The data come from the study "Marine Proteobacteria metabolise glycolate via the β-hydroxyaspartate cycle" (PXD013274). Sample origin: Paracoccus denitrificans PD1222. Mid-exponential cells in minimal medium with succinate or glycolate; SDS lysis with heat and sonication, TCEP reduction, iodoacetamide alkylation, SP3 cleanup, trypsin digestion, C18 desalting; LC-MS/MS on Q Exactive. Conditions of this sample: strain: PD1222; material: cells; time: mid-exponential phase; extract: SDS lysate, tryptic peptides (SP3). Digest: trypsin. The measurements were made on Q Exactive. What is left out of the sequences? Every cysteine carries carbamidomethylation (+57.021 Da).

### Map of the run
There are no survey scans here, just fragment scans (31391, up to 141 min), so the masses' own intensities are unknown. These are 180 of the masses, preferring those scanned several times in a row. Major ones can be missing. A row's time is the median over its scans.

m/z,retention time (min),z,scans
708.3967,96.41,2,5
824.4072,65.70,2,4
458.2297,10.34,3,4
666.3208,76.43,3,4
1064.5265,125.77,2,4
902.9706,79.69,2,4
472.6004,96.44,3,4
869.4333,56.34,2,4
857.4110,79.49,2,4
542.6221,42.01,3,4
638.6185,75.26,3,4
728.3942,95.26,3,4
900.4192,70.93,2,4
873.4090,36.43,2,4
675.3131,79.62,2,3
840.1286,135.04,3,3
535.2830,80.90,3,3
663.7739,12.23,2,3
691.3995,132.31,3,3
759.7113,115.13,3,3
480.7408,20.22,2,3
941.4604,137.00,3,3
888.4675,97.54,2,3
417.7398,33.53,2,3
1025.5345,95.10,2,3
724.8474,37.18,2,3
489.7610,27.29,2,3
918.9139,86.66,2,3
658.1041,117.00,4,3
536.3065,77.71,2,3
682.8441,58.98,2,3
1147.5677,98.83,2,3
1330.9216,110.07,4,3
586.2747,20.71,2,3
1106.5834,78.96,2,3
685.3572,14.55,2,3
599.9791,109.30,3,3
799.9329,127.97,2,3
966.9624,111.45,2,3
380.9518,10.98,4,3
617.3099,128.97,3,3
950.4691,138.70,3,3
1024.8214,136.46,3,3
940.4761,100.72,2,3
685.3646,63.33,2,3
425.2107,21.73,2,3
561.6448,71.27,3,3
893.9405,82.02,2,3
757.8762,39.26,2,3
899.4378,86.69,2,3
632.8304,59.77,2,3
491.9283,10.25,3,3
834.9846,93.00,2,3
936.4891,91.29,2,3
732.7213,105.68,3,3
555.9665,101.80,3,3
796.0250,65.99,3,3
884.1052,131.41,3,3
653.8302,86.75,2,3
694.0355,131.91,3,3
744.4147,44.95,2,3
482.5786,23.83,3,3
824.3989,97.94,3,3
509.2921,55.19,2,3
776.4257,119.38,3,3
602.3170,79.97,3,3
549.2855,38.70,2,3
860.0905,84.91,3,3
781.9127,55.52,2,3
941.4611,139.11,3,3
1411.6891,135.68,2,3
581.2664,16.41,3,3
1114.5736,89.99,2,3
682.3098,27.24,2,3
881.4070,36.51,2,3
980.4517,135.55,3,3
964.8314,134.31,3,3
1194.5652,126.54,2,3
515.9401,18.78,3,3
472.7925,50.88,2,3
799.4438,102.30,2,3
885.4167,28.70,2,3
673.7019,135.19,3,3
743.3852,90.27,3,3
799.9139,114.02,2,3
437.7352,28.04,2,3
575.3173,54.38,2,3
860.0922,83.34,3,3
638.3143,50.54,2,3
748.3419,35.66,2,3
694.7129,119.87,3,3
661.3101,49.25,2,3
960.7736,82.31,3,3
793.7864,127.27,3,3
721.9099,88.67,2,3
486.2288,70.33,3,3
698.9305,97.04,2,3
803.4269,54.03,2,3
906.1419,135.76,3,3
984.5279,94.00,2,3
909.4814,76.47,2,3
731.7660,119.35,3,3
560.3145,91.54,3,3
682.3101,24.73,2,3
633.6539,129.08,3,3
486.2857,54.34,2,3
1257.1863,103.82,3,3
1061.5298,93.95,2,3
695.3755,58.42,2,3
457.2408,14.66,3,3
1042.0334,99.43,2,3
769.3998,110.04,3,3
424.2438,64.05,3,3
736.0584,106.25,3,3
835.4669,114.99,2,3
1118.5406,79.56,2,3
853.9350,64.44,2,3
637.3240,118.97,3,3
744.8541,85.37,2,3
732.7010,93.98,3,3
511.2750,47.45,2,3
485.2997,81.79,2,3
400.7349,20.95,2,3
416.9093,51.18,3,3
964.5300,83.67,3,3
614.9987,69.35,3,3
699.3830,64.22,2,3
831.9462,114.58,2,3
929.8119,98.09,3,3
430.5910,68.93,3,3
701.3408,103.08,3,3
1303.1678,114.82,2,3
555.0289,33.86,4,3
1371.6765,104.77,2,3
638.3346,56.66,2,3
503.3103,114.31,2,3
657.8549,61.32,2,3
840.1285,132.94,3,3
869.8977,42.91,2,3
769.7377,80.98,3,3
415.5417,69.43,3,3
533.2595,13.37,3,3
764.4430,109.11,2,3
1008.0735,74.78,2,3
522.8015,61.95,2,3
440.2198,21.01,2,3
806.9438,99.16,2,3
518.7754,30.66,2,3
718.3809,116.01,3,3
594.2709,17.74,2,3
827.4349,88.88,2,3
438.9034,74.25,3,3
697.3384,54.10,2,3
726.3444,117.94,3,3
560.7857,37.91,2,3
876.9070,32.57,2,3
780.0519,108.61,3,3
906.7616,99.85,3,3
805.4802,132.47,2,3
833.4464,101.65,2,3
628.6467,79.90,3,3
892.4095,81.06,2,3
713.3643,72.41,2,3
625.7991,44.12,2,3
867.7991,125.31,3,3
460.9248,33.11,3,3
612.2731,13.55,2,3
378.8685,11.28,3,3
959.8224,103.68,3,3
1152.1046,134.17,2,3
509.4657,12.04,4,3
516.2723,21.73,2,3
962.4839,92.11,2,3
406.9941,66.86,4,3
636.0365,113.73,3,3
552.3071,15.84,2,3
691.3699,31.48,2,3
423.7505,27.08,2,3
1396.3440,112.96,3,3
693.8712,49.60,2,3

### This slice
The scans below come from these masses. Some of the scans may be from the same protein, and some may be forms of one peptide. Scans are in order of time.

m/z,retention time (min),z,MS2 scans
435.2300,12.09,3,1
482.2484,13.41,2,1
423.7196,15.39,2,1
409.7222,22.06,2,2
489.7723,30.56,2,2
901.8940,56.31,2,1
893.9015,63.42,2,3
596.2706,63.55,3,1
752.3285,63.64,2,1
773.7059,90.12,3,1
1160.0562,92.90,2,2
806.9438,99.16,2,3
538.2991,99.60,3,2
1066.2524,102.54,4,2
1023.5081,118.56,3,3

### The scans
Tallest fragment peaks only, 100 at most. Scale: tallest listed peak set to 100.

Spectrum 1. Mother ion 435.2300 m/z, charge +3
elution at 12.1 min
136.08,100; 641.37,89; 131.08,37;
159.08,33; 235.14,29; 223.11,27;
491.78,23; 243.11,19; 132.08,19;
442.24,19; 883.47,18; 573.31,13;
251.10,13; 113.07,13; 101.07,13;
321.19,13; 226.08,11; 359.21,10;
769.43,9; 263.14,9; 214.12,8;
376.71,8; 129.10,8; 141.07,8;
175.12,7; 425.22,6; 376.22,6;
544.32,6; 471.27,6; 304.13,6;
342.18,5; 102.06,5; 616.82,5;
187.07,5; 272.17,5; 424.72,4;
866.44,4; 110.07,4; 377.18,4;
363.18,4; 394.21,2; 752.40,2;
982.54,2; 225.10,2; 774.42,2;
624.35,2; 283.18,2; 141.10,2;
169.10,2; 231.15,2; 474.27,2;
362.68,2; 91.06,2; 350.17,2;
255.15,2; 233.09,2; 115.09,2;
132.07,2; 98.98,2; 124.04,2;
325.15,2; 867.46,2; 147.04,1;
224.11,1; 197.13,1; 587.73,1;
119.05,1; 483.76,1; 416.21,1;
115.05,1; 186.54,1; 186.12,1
Ion assignments: 175.12 y1 +R, 272.17 y2 +P, 359.21 y3 +S, 544.32 y5 +GK, 641.37 y6 +P, 321.19 y6++, 769.43 y7 +Q, 883.47 y8 +N, 442.24 y8++, 982.54 y9 +V, 491.78 y9++, 573.31 y10++ +Y, 616.82 y11++ +S, 159.08 b2 +AS, 255.15 y2-NH3, 342.18 y3-NH3, 624.35 y6-NH3, 752.40 y7-NH3, 376.22 y7-H2O++, 376.71 y7-NH3++, 866.44 y8-NH3, 141.07 b2-H2O, 304.13 b3-H2O, 131.08 a2, 186.12 int(GK), 214.12 int(VN), 223.11 int(SY-CO), 233.09 int(SY-H2O), 235.14 int(YV-CO), 243.11 int(NQ), 251.10 int(SY), 263.14 int(YV), 283.18 int(PGK), 350.17 int(SYV), 377.18 int(YVN), 101.07 immonium Q, 136.08 immonium Y
Matches:
  ASYVNQPGKSPR | 99%

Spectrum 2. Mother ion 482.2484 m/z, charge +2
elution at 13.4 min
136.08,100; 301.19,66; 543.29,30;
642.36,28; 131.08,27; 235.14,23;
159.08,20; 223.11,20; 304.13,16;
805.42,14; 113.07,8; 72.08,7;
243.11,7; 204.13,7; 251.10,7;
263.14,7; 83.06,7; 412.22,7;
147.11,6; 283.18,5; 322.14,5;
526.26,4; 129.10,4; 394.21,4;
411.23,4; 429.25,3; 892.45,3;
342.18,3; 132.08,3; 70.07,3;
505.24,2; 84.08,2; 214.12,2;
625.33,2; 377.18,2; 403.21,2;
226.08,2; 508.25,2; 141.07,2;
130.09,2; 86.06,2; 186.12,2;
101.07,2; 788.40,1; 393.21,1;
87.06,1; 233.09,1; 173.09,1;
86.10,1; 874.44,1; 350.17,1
Relative to scan 1, this peptide measures about 340.19 Da lighter. Shared peaks include that scan's b2. Moved by the same mass: that scan's y5 to 204.13 (y2 here), y6 to 301.19 (y3 here), y7 to 429.25 (y4 here), y8 to 543.29 (y5 here), y9 to 642.36 (y6 here).
Ion assignments: 147.11 y1 +K, 204.13 y2 +G, 301.19 y3 +P, 429.25 y4 +Q, 543.29 y5 +N, 642.36 y6 +V, 805.42 y7 +Y, 403.21 y7++, 892.45 y8 +S, 159.08 b2 +AS, 322.14 b3 +Y, 129.10 y1-H2O, 130.09 y1-NH3, 186.12 y2-H2O, 283.18 y3-H2O, 411.23 y4-H2O, 412.22 y4-NH3, 526.26 y5-NH3, 625.33 y6-NH3, 788.40 y7-NH3, 874.44 y8-H2O, 141.07 b2-H2O, 304.13 b3-H2O, 131.08 a2, 214.12 int(VN), 223.11 int(SY-CO), 233.09 int(SY-H2O), 235.14 int(YV-CO), 243.11 int(NQ), 251.10 int(SY), 263.14 int(YV), 342.18 int(VNQ), 350.17 int(SYV), 377.18 int(YVN), 505.24 int(YVNQ), 70.07 immonium P, 72.08 immonium V, 84.08 immonium K-NH3, 87.06 immonium N, 101.07 immonium Q, 136.08 immonium Y
Matches:
  ASYVNQPGK | 99%

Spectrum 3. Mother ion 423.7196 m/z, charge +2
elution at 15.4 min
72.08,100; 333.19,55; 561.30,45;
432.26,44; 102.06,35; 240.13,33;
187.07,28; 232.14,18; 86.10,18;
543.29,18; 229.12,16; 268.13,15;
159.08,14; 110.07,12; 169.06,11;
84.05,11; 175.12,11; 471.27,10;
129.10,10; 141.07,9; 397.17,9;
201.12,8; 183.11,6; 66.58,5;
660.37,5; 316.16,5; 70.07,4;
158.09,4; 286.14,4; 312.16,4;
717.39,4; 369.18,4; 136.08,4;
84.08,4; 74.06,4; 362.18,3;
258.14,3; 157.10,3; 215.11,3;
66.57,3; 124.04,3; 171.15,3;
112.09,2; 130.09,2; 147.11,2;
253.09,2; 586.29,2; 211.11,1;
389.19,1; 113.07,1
Ion assignments: 175.12 y1 +R, 232.14 y2 +G, 333.19 y3 +T, 432.26 y4 +V, 561.30 y5 +E, 660.37 y6 +V, 717.39 y7 +G, 187.07 b2 +EG, 286.14 b3 +V, 158.09 y1-NH3, 215.11 y2-NH3, 316.16 y3-NH3, 543.29 y5-H2O, 169.06 b2-H2O, 268.13 b3-H2O, 397.17 b4-H2O, 102.06 a1, 159.08 a2, 258.14 a3, 129.10 int(GV-CO), 157.10 int(GV), 183.11 int(VT-H2O), 201.12 int(VT), 211.11 int(VE-H2O), 229.12 int(VE), 72.08 immonium V, 74.06 immonium T, 84.05 immonium E-H2O, 112.09 immonium R-NH3
Matches:
  EGVEVTGR | 99%

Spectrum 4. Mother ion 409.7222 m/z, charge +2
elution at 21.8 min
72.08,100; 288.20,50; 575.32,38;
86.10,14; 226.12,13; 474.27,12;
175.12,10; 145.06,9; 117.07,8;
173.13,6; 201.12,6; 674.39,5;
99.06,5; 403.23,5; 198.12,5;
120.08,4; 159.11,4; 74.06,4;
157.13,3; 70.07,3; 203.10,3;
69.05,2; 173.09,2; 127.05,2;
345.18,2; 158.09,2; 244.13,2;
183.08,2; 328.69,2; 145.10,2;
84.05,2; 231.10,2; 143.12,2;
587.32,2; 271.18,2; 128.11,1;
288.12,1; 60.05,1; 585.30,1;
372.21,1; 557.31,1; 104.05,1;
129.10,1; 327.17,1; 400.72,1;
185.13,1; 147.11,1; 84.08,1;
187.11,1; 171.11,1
Ion assignments: 175.12 y1 +R, 288.20 y2 +L, 403.23 y3 +D, 474.27 y4 +A, 575.32 y5 +T, 674.39 y6 +V, 145.06 b2 +GS, 244.13 b3 +V, 345.18 b4 +T, 158.09 y1-NH3, 271.18 y2-NH3, 557.31 y5-H2O, 328.69 y6-H2O++, 372.21 y7-H2O++, 127.05 b2-H2O, 226.12 b3-H2O, 327.17 b4-H2O, 117.07 a2, 400.72 p-H2O++, 145.10 int(TA-CO), 159.11 int(SV-CO), 173.09 int(TA), 173.13 int(VT-CO), 187.11 int(SV), 201.12 int(VT), 288.12 int(TAD), 60.05 immonium S, 72.08 immonium V, 74.06 immonium T, 86.10 immonium L/I
Matches:
  GSVTADLR | 99%

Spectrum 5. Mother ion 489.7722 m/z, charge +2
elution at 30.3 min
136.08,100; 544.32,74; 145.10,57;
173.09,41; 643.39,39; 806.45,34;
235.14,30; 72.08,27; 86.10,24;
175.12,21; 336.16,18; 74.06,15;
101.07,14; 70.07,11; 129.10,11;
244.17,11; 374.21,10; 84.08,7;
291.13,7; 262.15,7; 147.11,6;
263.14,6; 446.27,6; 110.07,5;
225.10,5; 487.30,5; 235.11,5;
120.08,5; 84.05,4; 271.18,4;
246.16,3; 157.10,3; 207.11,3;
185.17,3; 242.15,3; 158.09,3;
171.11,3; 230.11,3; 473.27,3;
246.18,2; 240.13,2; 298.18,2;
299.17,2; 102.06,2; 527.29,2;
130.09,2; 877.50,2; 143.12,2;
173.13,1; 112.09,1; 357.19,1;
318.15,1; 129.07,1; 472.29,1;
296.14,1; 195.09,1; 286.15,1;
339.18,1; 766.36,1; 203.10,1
Ion assignments: 175.12 y1 +R, 246.16 y2 +A, 374.21 y3 +Q, 487.30 y4 +L, 544.32 y5 +G, 643.39 y6 +V, 806.45 y7 +Y, 173.09 b2 +TA, 336.16 b3 +Y, 158.09 y1-NH3, 357.19 y3-NH3, 527.29 y5-NH3, 318.15 b3-H2O, 74.06 a1, 145.10 a2, 129.10 int(VG-CO), 143.12 int(GL-CO), 157.10 int(VG), 171.11 int(GL), 207.11 int(AY-CO), 235.11 int(AY), 235.14 int(YV-CO), 242.15 int(LQ), 263.14 int(YV), 299.17 int(GLQ), 72.08 immonium V, 84.05 immonium Q-NH3, 86.10 immonium L/I, 101.07 immonium Q, 112.09 immonium R-NH3, 136.08 immonium Y
Matches:
  TAYVGLQAR | 99%

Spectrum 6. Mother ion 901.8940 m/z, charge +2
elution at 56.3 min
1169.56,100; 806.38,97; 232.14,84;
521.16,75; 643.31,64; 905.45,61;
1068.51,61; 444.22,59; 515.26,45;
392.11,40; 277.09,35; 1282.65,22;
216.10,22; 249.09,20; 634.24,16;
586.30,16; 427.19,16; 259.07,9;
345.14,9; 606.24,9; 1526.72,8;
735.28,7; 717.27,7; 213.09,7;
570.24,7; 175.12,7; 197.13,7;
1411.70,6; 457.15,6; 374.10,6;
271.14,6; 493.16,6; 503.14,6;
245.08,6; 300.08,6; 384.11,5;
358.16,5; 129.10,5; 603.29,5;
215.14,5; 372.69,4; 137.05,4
Ion assignments: 175.12 y1 +R, 232.14 y2 +G, 444.22 y4 +PD, 515.26 y5 +A, 586.30 y6 +A, 643.31 y7 +G, 806.38 y8 +Y, 905.45 y9 +V, 1068.51 y10 +Y, 1169.56 y11 +T, 1282.65 y12 +I, 1526.72 y14 +DE, 277.09 b2 +M(+15.99)E, 392.11 b3 +D, 521.16 b4 +E, 634.24 b5 +I, 735.28 b6 +T, 427.19 y4-NH3, 213.09 b2-CH4SO, 259.07 b2-H2O, 374.10 b3-H2O, 503.14 b4-H2O, 570.24 b5-CH4SO, 717.27 b6-H2O, 249.09 a2, 493.16 a4, 606.24 a5, 197.13 int(IT-H2O), 215.14 int(IT), 245.08 int(ED), 358.16 int(DEI)
Matches:
  M(+15.99)EDEITYVYGAAPDGR | 90%

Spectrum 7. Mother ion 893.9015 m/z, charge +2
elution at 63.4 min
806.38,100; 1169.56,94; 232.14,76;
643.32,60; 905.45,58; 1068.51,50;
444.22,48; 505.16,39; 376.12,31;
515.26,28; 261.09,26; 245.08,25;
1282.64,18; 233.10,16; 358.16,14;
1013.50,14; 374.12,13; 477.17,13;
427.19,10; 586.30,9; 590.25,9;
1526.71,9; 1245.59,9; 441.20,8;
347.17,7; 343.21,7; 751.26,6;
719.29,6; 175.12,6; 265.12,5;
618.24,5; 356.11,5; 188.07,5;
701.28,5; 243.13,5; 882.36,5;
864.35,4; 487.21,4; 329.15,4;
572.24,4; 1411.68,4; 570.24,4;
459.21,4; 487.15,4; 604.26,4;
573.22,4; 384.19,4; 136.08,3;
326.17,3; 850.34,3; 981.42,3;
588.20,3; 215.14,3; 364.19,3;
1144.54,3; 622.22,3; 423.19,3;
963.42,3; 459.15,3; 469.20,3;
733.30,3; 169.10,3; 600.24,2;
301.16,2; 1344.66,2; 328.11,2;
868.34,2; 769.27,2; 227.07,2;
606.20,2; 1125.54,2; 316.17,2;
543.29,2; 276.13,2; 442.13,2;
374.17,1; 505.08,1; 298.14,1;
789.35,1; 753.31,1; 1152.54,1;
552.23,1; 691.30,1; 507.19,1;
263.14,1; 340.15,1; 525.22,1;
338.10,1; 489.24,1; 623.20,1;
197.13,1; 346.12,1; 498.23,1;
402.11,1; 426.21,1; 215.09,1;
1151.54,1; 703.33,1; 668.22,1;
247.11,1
Compared with scan 6, the neutral mass is about 15.98 Da lighter. The peaks in common include that scan's y6, y7, y8, y9, y10, y11, y12 and y14. Shifted by that mass: that scan's b3 to 376.12, b4 to 505.16, b5 to 618.24, b6 to 719.29.
Ion assignments: 175.12 y1 +R, 232.14 y2 +G, 347.17 y3 +D, 444.22 y4 +P, 515.26 y5 +A, 586.30 y6 +A, 643.32 y7 +G, 806.38 y8 +Y, 905.45 y9 +V, 1068.51 y10 +Y, 1169.56 y11 +T, 1282.64 y12 +I, 1411.68 y13 +E, 1526.71 y14 +D, 261.09 b2 +ME, 376.12 b3 +D, 505.16 b4 +E, 618.24 b5 +I, 719.29 b6 +T, 882.36 b7 +Y, 981.42 b8 +V, 329.15 y3-H2O, 426.21 y4-H2O, 427.19 y4-NH3, 498.23 y5-NH3, 789.35 y8-NH3, 1151.54 y11-H2O, 1152.54 y11-NH3, 487.15 b4-H2O, 600.24 b5-H2O, 701.28 b6-H2O, 864.35 b7-H2O, 963.42 b8-H2O, 233.10 a2, 477.17 a4, 590.25 a5, 691.30 a6, 169.10 int(AP), 197.13 int(IT-H2O), 215.14 int(IT), 227.07 int(ED-H2O), 243.13 int(EI), 245.08 int(ED), 247.11 int(TY-H2O), 263.14 int(YV), 265.12 int(TY), 340.15 int(DEI-H2O), 356.11 int(EDE-H2O), 358.16 int(DEI), 364.19 int(TYV), 374.12 int(EDE), 459.21 int(DEIT), 136.08 immonium Y
Matches:
  MEDEITYVYGAAPDGR | 99%

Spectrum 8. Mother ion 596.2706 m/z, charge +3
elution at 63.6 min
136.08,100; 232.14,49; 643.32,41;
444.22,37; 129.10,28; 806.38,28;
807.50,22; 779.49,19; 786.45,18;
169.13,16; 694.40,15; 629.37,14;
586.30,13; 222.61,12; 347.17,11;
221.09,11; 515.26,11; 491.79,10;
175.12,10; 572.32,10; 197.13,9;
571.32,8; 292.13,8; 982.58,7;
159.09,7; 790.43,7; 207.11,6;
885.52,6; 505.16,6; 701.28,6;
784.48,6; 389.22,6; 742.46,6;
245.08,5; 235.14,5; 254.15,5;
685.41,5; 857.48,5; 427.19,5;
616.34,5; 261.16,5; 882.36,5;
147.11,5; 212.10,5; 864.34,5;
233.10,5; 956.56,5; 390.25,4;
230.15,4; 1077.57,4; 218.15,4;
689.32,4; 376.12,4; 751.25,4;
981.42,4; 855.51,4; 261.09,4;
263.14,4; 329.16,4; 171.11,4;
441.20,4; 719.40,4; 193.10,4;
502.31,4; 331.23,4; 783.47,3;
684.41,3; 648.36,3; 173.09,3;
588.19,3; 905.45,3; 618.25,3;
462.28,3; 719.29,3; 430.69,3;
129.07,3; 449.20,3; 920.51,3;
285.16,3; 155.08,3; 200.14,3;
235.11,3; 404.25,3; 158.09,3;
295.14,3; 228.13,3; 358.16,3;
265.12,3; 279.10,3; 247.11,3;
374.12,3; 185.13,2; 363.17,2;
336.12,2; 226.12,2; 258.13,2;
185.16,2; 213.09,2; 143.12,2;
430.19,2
Same neutral mass as scan 7, at another charge and at about the same time. Recurring here: that scan's y2, y3, y4, y5, y6, y7, y8 and y9.
Ion assignments: 175.12 y1 +R, 232.14 y2 +G, 347.17 y3 +D, 444.22 y4 +P, 222.61 y4++, 515.26 y5 +A, 586.30 y6 +A, 643.32 y7 +G, 806.38 y8 +Y, 905.45 y9 +V, 261.09 b2 +ME, 376.12 b3 +D, 505.16 b4 +E, 618.25 b5 +I, 719.29 b6 +T, 882.36 b7 +Y, 981.42 b8 +V, 158.09 y1-NH3, 329.16 y3-H2O, 427.19 y4-NH3, 701.28 b6-H2O, 864.34 b7-H2O, 233.10 a2, 129.07 int(GA), 193.10 int(YG-CO), 213.09 int(PD), 221.09 int(YG), 235.14 int(YV-CO), 245.08 int(ED), 247.11 int(TY-H2O), 263.14 int(YV), 265.12 int(TY), 292.13 int(YGA), 358.16 int(DEI), 363.17 int(YGAA), 374.12 int(EDE), 136.08 immonium Y
Matches:
  MEDEITYVYGAAPDGR | 99%
Apparently also in the isolation window: LAQRPAGIPVGLNIGANK, 3+, precursor 597.02. Ions: 147.11 y1, 185.13 b2, 261.16 y2, 389.22 y4, 616.34 y6, 694.40 b7, 786.45 y8, 885.52 y9

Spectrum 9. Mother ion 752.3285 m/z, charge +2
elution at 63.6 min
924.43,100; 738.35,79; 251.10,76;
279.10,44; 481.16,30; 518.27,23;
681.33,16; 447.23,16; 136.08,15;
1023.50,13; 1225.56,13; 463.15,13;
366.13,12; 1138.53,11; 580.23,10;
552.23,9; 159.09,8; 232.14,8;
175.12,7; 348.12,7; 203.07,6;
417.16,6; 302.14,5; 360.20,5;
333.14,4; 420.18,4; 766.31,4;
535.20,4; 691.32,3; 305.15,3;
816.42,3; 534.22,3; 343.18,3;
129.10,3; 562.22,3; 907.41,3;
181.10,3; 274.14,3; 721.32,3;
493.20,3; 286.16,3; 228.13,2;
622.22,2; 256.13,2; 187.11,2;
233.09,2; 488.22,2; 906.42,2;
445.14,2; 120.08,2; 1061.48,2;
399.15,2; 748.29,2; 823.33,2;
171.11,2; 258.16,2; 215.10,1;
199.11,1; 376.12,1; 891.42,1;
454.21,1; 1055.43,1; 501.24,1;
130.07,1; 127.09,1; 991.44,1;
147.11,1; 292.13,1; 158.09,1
Ion assignments: 175.12 y1 +R, 232.14 y2 +G, 360.20 y3 +Q, 447.23 y4 +S, 518.27 y5 +A, 681.33 y6 +Y, 738.35 y7 +G, 924.43 y8 +W, 1023.50 y9 +V, 1138.53 y10 +D, 1225.56 y11 +S, 279.10 b2 +DY, 366.13 b3 +S, 481.16 b4 +D, 580.23 b5 +V, 766.31 b6 +W, 823.33 b7 +G, 158.09 y1-NH3, 501.24 y5-NH3, 906.42 y8-H2O, 907.41 y8-NH3, 454.21 y8-NH3++, 348.12 b3-H2O, 463.15 b4-H2O, 562.22 b5-H2O, 748.29 b6-H2O, 251.10 a2, 552.23 a5, 187.11 int(DV-CO), 203.07 int(SD), 215.10 int(DV), 258.16 int(VW-CO), 286.16 int(VW), 292.13 int(GYA), 302.14 int(SDV), 343.18 int(VWG), 488.22 int(SDVW), 136.08 immonium Y, 159.09 immonium W
Matches:
  DYSDVWGYASQGR | 99%

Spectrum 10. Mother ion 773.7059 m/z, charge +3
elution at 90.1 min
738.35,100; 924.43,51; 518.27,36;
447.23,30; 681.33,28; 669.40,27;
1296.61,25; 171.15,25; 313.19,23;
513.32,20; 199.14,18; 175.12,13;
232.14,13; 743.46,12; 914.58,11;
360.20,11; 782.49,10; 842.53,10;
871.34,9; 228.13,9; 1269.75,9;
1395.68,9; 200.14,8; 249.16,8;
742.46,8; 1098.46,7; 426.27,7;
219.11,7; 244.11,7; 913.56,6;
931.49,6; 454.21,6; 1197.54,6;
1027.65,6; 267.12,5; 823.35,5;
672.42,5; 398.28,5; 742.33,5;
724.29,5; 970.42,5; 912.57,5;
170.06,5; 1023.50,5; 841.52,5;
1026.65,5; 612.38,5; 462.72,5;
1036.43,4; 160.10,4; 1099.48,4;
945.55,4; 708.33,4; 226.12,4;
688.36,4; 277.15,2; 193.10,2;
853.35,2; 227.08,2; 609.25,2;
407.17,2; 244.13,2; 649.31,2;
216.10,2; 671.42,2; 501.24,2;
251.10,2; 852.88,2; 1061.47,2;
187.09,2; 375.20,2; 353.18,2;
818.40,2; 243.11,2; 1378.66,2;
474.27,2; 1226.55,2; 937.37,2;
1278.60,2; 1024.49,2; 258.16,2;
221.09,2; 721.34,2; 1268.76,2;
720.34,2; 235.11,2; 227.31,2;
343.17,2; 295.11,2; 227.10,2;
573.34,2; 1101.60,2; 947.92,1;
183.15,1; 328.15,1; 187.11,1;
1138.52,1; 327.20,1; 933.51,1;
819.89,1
Against scan 9, the neutral mass is about 815.45 Da heavier. Shared peaks include scan 9's y3, y4, y5, y6, y7, y8, y9 and y10. Shifted by that mass: scan 9's b4 to 1296.61 (b11 here), b5 to 1395.68 (b12 here).
Ion assignments: 175.12 y1 +R, 232.14 y2 +G, 360.20 y3 +Q, 447.23 y4 +S, 518.27 y5 +A, 681.33 y6 +Y, 738.35 y7 +G, 924.43 y8 +W, 462.72 y8++, 1023.50 y9 +V, 1138.52 y10 +D, 199.14 b2 +VV, 313.19 b3 +N, 426.27 b4 +L, 573.34 b5 +F, 688.36 b6 +D, 931.49 b8 +KD, 1296.61 b11 +YSD, 1395.68 b12 +V, 819.89 b14++ +WG, 343.17 y3-NH3, 501.24 y5-NH3, 720.34 y7-H2O, 454.21 y8-NH3++, 1278.60 b11-H2O, 1378.66 b12-NH3, 171.15 a2, 398.28 a4, 193.10 int(GY-CO), 200.14 int(NL-CO), 216.10 int(SQ), 221.09 int(GY), 228.13 int(NL), 235.11 int(YA), 244.11 int(WG), 244.13 int(DK), 251.10 int(YS), 327.20 int(VNL), 375.20 int(NLF), 407.17 int(WGY), 474.27 int(VNLF)
Matches:
  VVNLFDKDYSDVWGYASQGR | 99%
Apparently also in the isolation window: LYGGQLAVAGNIIVR, 2+, precursor 772.45. Ions: 277.15 b2, 671.42 y6, 742.46 y7, 841.52 y8, 912.57 y9

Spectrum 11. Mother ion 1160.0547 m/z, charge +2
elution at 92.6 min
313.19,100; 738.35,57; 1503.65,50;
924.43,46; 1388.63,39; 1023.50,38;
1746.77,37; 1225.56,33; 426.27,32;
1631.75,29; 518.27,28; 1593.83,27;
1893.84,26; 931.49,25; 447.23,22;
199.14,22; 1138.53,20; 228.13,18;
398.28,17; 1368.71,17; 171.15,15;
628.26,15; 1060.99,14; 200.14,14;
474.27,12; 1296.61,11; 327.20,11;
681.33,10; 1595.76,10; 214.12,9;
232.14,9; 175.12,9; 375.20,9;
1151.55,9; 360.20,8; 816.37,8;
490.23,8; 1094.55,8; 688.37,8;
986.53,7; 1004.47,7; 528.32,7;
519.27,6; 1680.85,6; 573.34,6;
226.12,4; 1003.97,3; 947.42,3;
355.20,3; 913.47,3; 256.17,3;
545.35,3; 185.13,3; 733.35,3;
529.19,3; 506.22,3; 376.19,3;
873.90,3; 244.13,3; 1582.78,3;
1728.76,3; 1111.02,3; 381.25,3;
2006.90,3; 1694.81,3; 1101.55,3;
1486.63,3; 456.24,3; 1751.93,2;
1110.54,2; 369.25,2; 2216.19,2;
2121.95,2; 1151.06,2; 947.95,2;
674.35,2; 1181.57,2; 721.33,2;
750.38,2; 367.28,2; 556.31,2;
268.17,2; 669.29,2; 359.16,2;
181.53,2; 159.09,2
Same neutral mass as scan 10, in a different charge state, but 3 min later. Shared peaks include scan 10's y3, y4, y5, y6, y7, y8, y9 and y10.
Ion assignments: 175.12 y1 +R, 232.14 y2 +G, 360.20 y3 +Q, 447.23 y4 +S, 518.27 y5 +A, 681.33 y6 +Y, 738.35 y7 +G, 924.43 y8 +W, 1023.50 y9 +V, 1138.53 y10 +D, 1225.56 y11 +S, 1388.63 y12 +Y, 1503.65 y13 +D, 1631.75 y14 +K, 816.37 y14++, 1746.77 y15 +D, 873.90 y15++, 1893.84 y16 +F, 947.42 y16++, 1003.97 y17++ +L, 1060.99 y18++ +N, 199.14 b2 +VV, 313.19 b3 +N, 426.27 b4 +L, 573.34 b5 +F, 688.37 b6 +D, 931.49 b8 +KD, 1094.55 b9 +Y, 1181.57 b10 +S, 1296.61 b11 +D, 721.33 y7-NH3, 1486.63 y13-NH3, 1728.76 y15-H2O, 556.31 b5-NH3, 913.47 b8-H2O, 171.15 a2, 398.28 a4, 545.35 a5, 1151.06 p-H2O++, 1151.55 p-NH3++, 200.14 int(NL-CO), 214.12 int(VN), 228.13 int(NL), 244.13 int(DK), 327.20 int(VNL), 359.16 int(DKD), 375.20 int(NLF), 376.19 int(LFD), 474.27 int(VNLF), 490.23 int(NLFD), 506.22 int(FDKD), 159.09 immonium W, 1004.47 y17++ isotope
Matches:
  VVNLFDKDYSDVWGYASQGR | 99%

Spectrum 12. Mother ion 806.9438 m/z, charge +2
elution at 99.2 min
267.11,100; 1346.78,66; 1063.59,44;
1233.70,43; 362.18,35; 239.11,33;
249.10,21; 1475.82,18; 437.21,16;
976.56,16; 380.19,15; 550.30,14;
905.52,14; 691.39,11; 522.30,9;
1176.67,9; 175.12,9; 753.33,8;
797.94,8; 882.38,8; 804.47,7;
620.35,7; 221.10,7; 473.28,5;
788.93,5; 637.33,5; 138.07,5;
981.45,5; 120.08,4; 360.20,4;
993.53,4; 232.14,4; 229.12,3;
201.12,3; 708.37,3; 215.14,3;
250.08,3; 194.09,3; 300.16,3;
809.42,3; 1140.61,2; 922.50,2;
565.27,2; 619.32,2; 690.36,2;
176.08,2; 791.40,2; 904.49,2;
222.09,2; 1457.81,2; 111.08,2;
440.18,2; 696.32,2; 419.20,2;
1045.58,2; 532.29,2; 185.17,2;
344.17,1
Ion assignments: 175.12 y1 +R, 232.14 y2 +G, 360.20 y3 +Q, 473.28 y4 +L, 620.35 y5 +F, 691.39 y6 +A, 804.47 y7 +L, 905.52 y8 +T, 976.56 y9 +A, 1063.59 y10 +S, 1176.67 y11 +L, 1233.70 y12 +G, 1346.78 y13 +L, 1475.82 y14 +E, 267.11 b2 +HE, 380.19 b3 +L, 437.21 b4 +G, 550.30 b5 +L, 637.33 b6 +S, 708.37 b7 +A, 809.42 b8 +T, 922.50 b9 +L, 1140.61 b11 +AF, 1045.58 y10-H2O, 1457.81 y14-H2O, 249.10 b2-H2O, 362.18 b3-H2O, 419.20 b4-H2O, 619.32 b6-H2O, 690.36 b7-H2O, 791.40 b8-H2O, 904.49 b9-H2O, 239.11 a2, 522.30 a5, 797.94 p-H2O++, 201.12 int(LS), 215.14 int(TL), 300.16 int(ELG), 120.08 immonium F
Matches:
  HELGLSATLAFLQGR | 99%
Apparently also in the isolation window: VGNEGVITVEENKGMETEVEVVEGMQFDR, 4+, precursor 806.88. Ions: 565.27 y4, 696.32 y5, 753.33 y6, 882.38 y7, 981.45 y8

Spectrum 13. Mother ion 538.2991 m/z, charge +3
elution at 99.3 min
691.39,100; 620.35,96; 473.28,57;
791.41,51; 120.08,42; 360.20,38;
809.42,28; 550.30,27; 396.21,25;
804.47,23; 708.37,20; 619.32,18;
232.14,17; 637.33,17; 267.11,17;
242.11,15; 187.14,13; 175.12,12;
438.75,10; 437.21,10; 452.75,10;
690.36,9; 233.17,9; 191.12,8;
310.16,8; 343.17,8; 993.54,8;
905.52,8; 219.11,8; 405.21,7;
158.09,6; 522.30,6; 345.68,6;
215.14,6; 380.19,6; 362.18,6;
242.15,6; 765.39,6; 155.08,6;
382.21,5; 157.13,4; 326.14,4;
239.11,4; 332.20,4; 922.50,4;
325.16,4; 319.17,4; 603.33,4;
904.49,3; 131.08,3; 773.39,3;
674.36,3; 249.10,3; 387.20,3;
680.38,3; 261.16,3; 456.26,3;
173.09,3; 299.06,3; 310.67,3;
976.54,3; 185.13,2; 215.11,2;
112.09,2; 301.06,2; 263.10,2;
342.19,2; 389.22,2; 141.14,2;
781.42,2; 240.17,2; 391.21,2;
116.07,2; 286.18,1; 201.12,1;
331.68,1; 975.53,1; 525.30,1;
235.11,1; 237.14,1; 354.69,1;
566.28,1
The same neutral mass as scan 12, at another charge and at about the same time. Shared peaks include scan 12's y1, y2, y3, y4, y5, y6, y7 and y8.
Ion assignments: 175.12 y1 +R, 232.14 y2 +G, 360.20 y3 +Q, 473.28 y4 +L, 237.14 y4++, 620.35 y5 +F, 691.39 y6 +A, 804.47 y7 +L, 905.52 y8 +T, 267.11 b2 +HE, 380.19 b3 +L, 437.21 b4 +G, 219.11 b4++, 550.30 b5 +L, 637.33 b6 +S, 319.17 b6++, 708.37 b7 +A, 354.69 b7++, 809.42 b8 +T, 405.21 b8++, 922.50 b9 +L, 993.54 b10 +A, 158.09 y1-NH3, 215.11 y2-NH3, 342.19 y3-H2O, 343.17 y3-NH3, 456.26 y4-NH3, 603.33 y5-NH3, 674.36 y6-NH3, 249.10 b2-H2O, 362.18 b3-H2O, 619.32 b6-H2O, 310.16 b6-H2O++, 690.36 b7-H2O, 345.68 b7-H2O++, 791.41 b8-H2O, 396.21 b8-H2O++, 904.49 b9-H2O, 452.75 b9-H2O++, 975.53 b10-H2O, 239.11 a2, 522.30 a5, 680.38 a7, 781.42 a8, 155.08 int(AT-H2O), 157.13 int(LA-CO), 173.09 int(AT), 185.13 int(LA), 187.14 int(TL-CO), 201.12 int(LS), 215.14 int(TL), 233.17 int(FL-CO), 242.15 int(LQ), 261.16 int(FL), 286.18 int(ATL), 332.20 int(LAF), 389.22 int(FLQ), 112.09 immonium R-NH3, 120.08 immonium F
Matches:
  HELGLSATLAFLQGR | 99%

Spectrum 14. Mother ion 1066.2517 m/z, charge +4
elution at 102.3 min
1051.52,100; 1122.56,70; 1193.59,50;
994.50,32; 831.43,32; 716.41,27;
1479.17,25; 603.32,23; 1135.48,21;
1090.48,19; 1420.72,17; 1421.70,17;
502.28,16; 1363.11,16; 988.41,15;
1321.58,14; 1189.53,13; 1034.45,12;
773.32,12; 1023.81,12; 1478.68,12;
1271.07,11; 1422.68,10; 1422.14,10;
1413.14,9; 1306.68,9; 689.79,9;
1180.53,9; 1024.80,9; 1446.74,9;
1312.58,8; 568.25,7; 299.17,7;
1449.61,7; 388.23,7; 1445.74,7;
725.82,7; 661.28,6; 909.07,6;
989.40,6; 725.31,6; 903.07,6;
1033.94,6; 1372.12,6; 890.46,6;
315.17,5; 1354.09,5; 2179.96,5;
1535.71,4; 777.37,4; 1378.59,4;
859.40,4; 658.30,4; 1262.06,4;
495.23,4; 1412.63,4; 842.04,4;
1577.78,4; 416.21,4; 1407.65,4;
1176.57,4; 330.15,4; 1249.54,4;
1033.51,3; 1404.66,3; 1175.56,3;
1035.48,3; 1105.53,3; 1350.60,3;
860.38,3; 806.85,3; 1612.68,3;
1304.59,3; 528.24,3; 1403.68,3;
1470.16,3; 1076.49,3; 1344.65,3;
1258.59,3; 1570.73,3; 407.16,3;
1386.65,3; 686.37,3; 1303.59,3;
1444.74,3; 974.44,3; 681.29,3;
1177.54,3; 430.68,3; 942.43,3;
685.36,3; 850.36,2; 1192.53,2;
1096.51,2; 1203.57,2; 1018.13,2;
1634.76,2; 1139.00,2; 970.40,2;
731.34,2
Ion assignments: 388.23 y3 +NVR, 502.28 y4 +N, 603.32 y5 +T, 716.41 y6 +L, 831.43 y7 +D, 416.21 y7++, 994.50 y8 +Y, 1051.52 y9 +G, 1122.56 y10 +A, 1193.59 y11 +A, 1306.68 y12 +L, 1420.72 y13 +N, 495.23 b5, 658.30 b6 +Y, 773.32 b7 +D, 430.68 b8++ +S, 988.41 b9 +Q, 1135.48 b10 +F, 568.25 b10++, 1321.58 b11 +W, 661.28 b11++, 1378.59 b12 +G, 689.79 b12++, 1449.61 b13 +A, 725.31 b13++, 1612.68 b14 +Y, 806.85 b14++, 850.36 b15++ +S, 1033.94 b18++ +TEH, 2179.96 b19 +L, 1090.48 b19++, 1139.00 b20++ +P, 1189.53 b21++ +T, 1271.07 b22++ +Y, 1372.12 b24++ +TT, 1478.68 b26++ +VN, 1023.81 b27+++ +L, 1570.73 b28++ +A, 1634.76 b30++ +AG, 1033.51 y9-H2O, 1105.53 y10-NH3, 1176.57 y11-NH3, 1403.68 y13-NH3, 970.40 b9-H2O, 681.29 b12-NH3++, 1180.53 b21-H2O++, 1262.06 b22-H2O++, 1312.58 b23-H2O++, 1363.11 b24-H2O++, 1412.63 b25-H2O++, 1413.14 b25-NH3++, 1470.16 b26-NH3++, 299.17 int(NLA), 407.16 int(AGYD), 725.82 b13++ isotope, 1479.17 b26++ isotope
Matches:
  HVSGNYDSQFWGAYSTEHLPTYTTVNLAAGYDLTNNVR | 99%

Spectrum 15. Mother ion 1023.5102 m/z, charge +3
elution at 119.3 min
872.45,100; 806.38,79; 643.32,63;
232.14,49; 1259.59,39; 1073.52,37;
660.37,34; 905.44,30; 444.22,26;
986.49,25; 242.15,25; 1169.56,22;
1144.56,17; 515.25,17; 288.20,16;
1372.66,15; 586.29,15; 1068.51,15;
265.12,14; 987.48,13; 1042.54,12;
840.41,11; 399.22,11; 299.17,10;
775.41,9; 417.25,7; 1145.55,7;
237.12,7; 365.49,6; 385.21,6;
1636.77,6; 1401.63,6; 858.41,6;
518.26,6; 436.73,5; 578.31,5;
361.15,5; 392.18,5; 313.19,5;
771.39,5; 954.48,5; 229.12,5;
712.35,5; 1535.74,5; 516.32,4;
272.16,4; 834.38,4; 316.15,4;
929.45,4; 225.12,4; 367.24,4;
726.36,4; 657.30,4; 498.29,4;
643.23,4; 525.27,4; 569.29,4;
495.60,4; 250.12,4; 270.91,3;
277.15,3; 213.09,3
Ion assignments: 288.20 y2 +IR, 417.25 y3 +E, 516.32 y4 +V, 660.37 y6 +GS, 775.41 y7 +D, 872.45 y8 +P, 436.73 y8++, 986.49 y9 +N, 1073.52 y10 +S, 1144.56 y11 +A, 1259.59 y12 +D, 1372.66 y13 +L, 1535.74 y14 +Y, 1636.77 y15 +T, 242.15 b2 +LQ, 313.19 b3 +A, 771.39 b7, 858.41 b8 +S, 1042.54 b10 +LA, 225.12 b2-NH3, 525.27 b5-H2O, 840.41 b8-H2O, 954.48 b9-NH3, 213.09 int(PD), 229.12 int(DL), 237.12 int(YT-CO), 265.12 int(YT), 272.16 int(SLA), 277.15 int(YL), 299.17 int(ALN), 316.15 int(DLS), 392.18 int(YLD)
Matches:
  LQATEDLSLALNYTYLDASNPDGSVEIR | 99%
Apparently also in the isolation window: GLIDVTYFNEKMEDEITYVYGAAPDGR, 3+, precursor 1022.82. Ions: 232.14 y2, 399.22 b4, 444.22 y4, 498.29 b5, 515.25 y5, 586.29 y6, 643.32 y7, 806.38 y8, 1068.51 y10, 1169.56 y11

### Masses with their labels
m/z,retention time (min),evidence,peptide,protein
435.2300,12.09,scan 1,ASYVNQPGKSPR,TonB-dependent receptor (A1B1S5)
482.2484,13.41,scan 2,ASYVNQPGK,TonB-dependent receptor (A1B1S5)
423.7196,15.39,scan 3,EGVEVTGR,TonB-dependent receptor (A1B1S5)
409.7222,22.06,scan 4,GSVTADLR,TonB-dependent receptor (A1B1S5)
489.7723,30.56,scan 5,TAYVGLQAR,TonB-dependent receptor (A1B1S5)
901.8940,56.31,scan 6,M(+15.99)EDEITYVYGAAPDGR,TonB-dependent receptor (A1B1S5)
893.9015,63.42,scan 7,MEDEITYVYGAAPDGR,TonB-dependent receptor (A1B1S5)
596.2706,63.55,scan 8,MEDEITYVYGAAPDGR,TonB-dependent receptor (A1B1S5)
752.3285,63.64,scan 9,DYSDVWGYASQGR,TonB-dependent receptor (A1B1S5)
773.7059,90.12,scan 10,VVNLFDKDYSDVWGYASQGR,TonB-dependent receptor (A1B1S5)
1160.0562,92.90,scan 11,VVNLFDKDYSDVWGYASQGR,TonB-dependent receptor (A1B1S5)
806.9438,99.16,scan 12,HELGLSATLAFLQGR,TonB-dependent receptor (A1B1S5)
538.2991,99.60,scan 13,HELGLSATLAFLQGR,TonB-dependent receptor (A1B1S5)
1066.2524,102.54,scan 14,HVSGNYDSQFWGAYSTEHLPTYTTVNLAAGYDLTNNVR,TonB-dependent receptor (A1B1S5)
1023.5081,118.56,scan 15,LQATEDLSLALNYTYLDASNPDGSVEIR,TonB-dependent receptor (A1B1S5)

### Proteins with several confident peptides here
- Scans 1, 2, 3, 4, 5, 6, 7, 8, 9, 10, 11, 12, 13, 14 and 15: 11 peptides of TonB-dependent receptor (Pden_1368, A1B1S5). These scans cover residues 466-529, 533-593 and 598-626 of its 627 residues.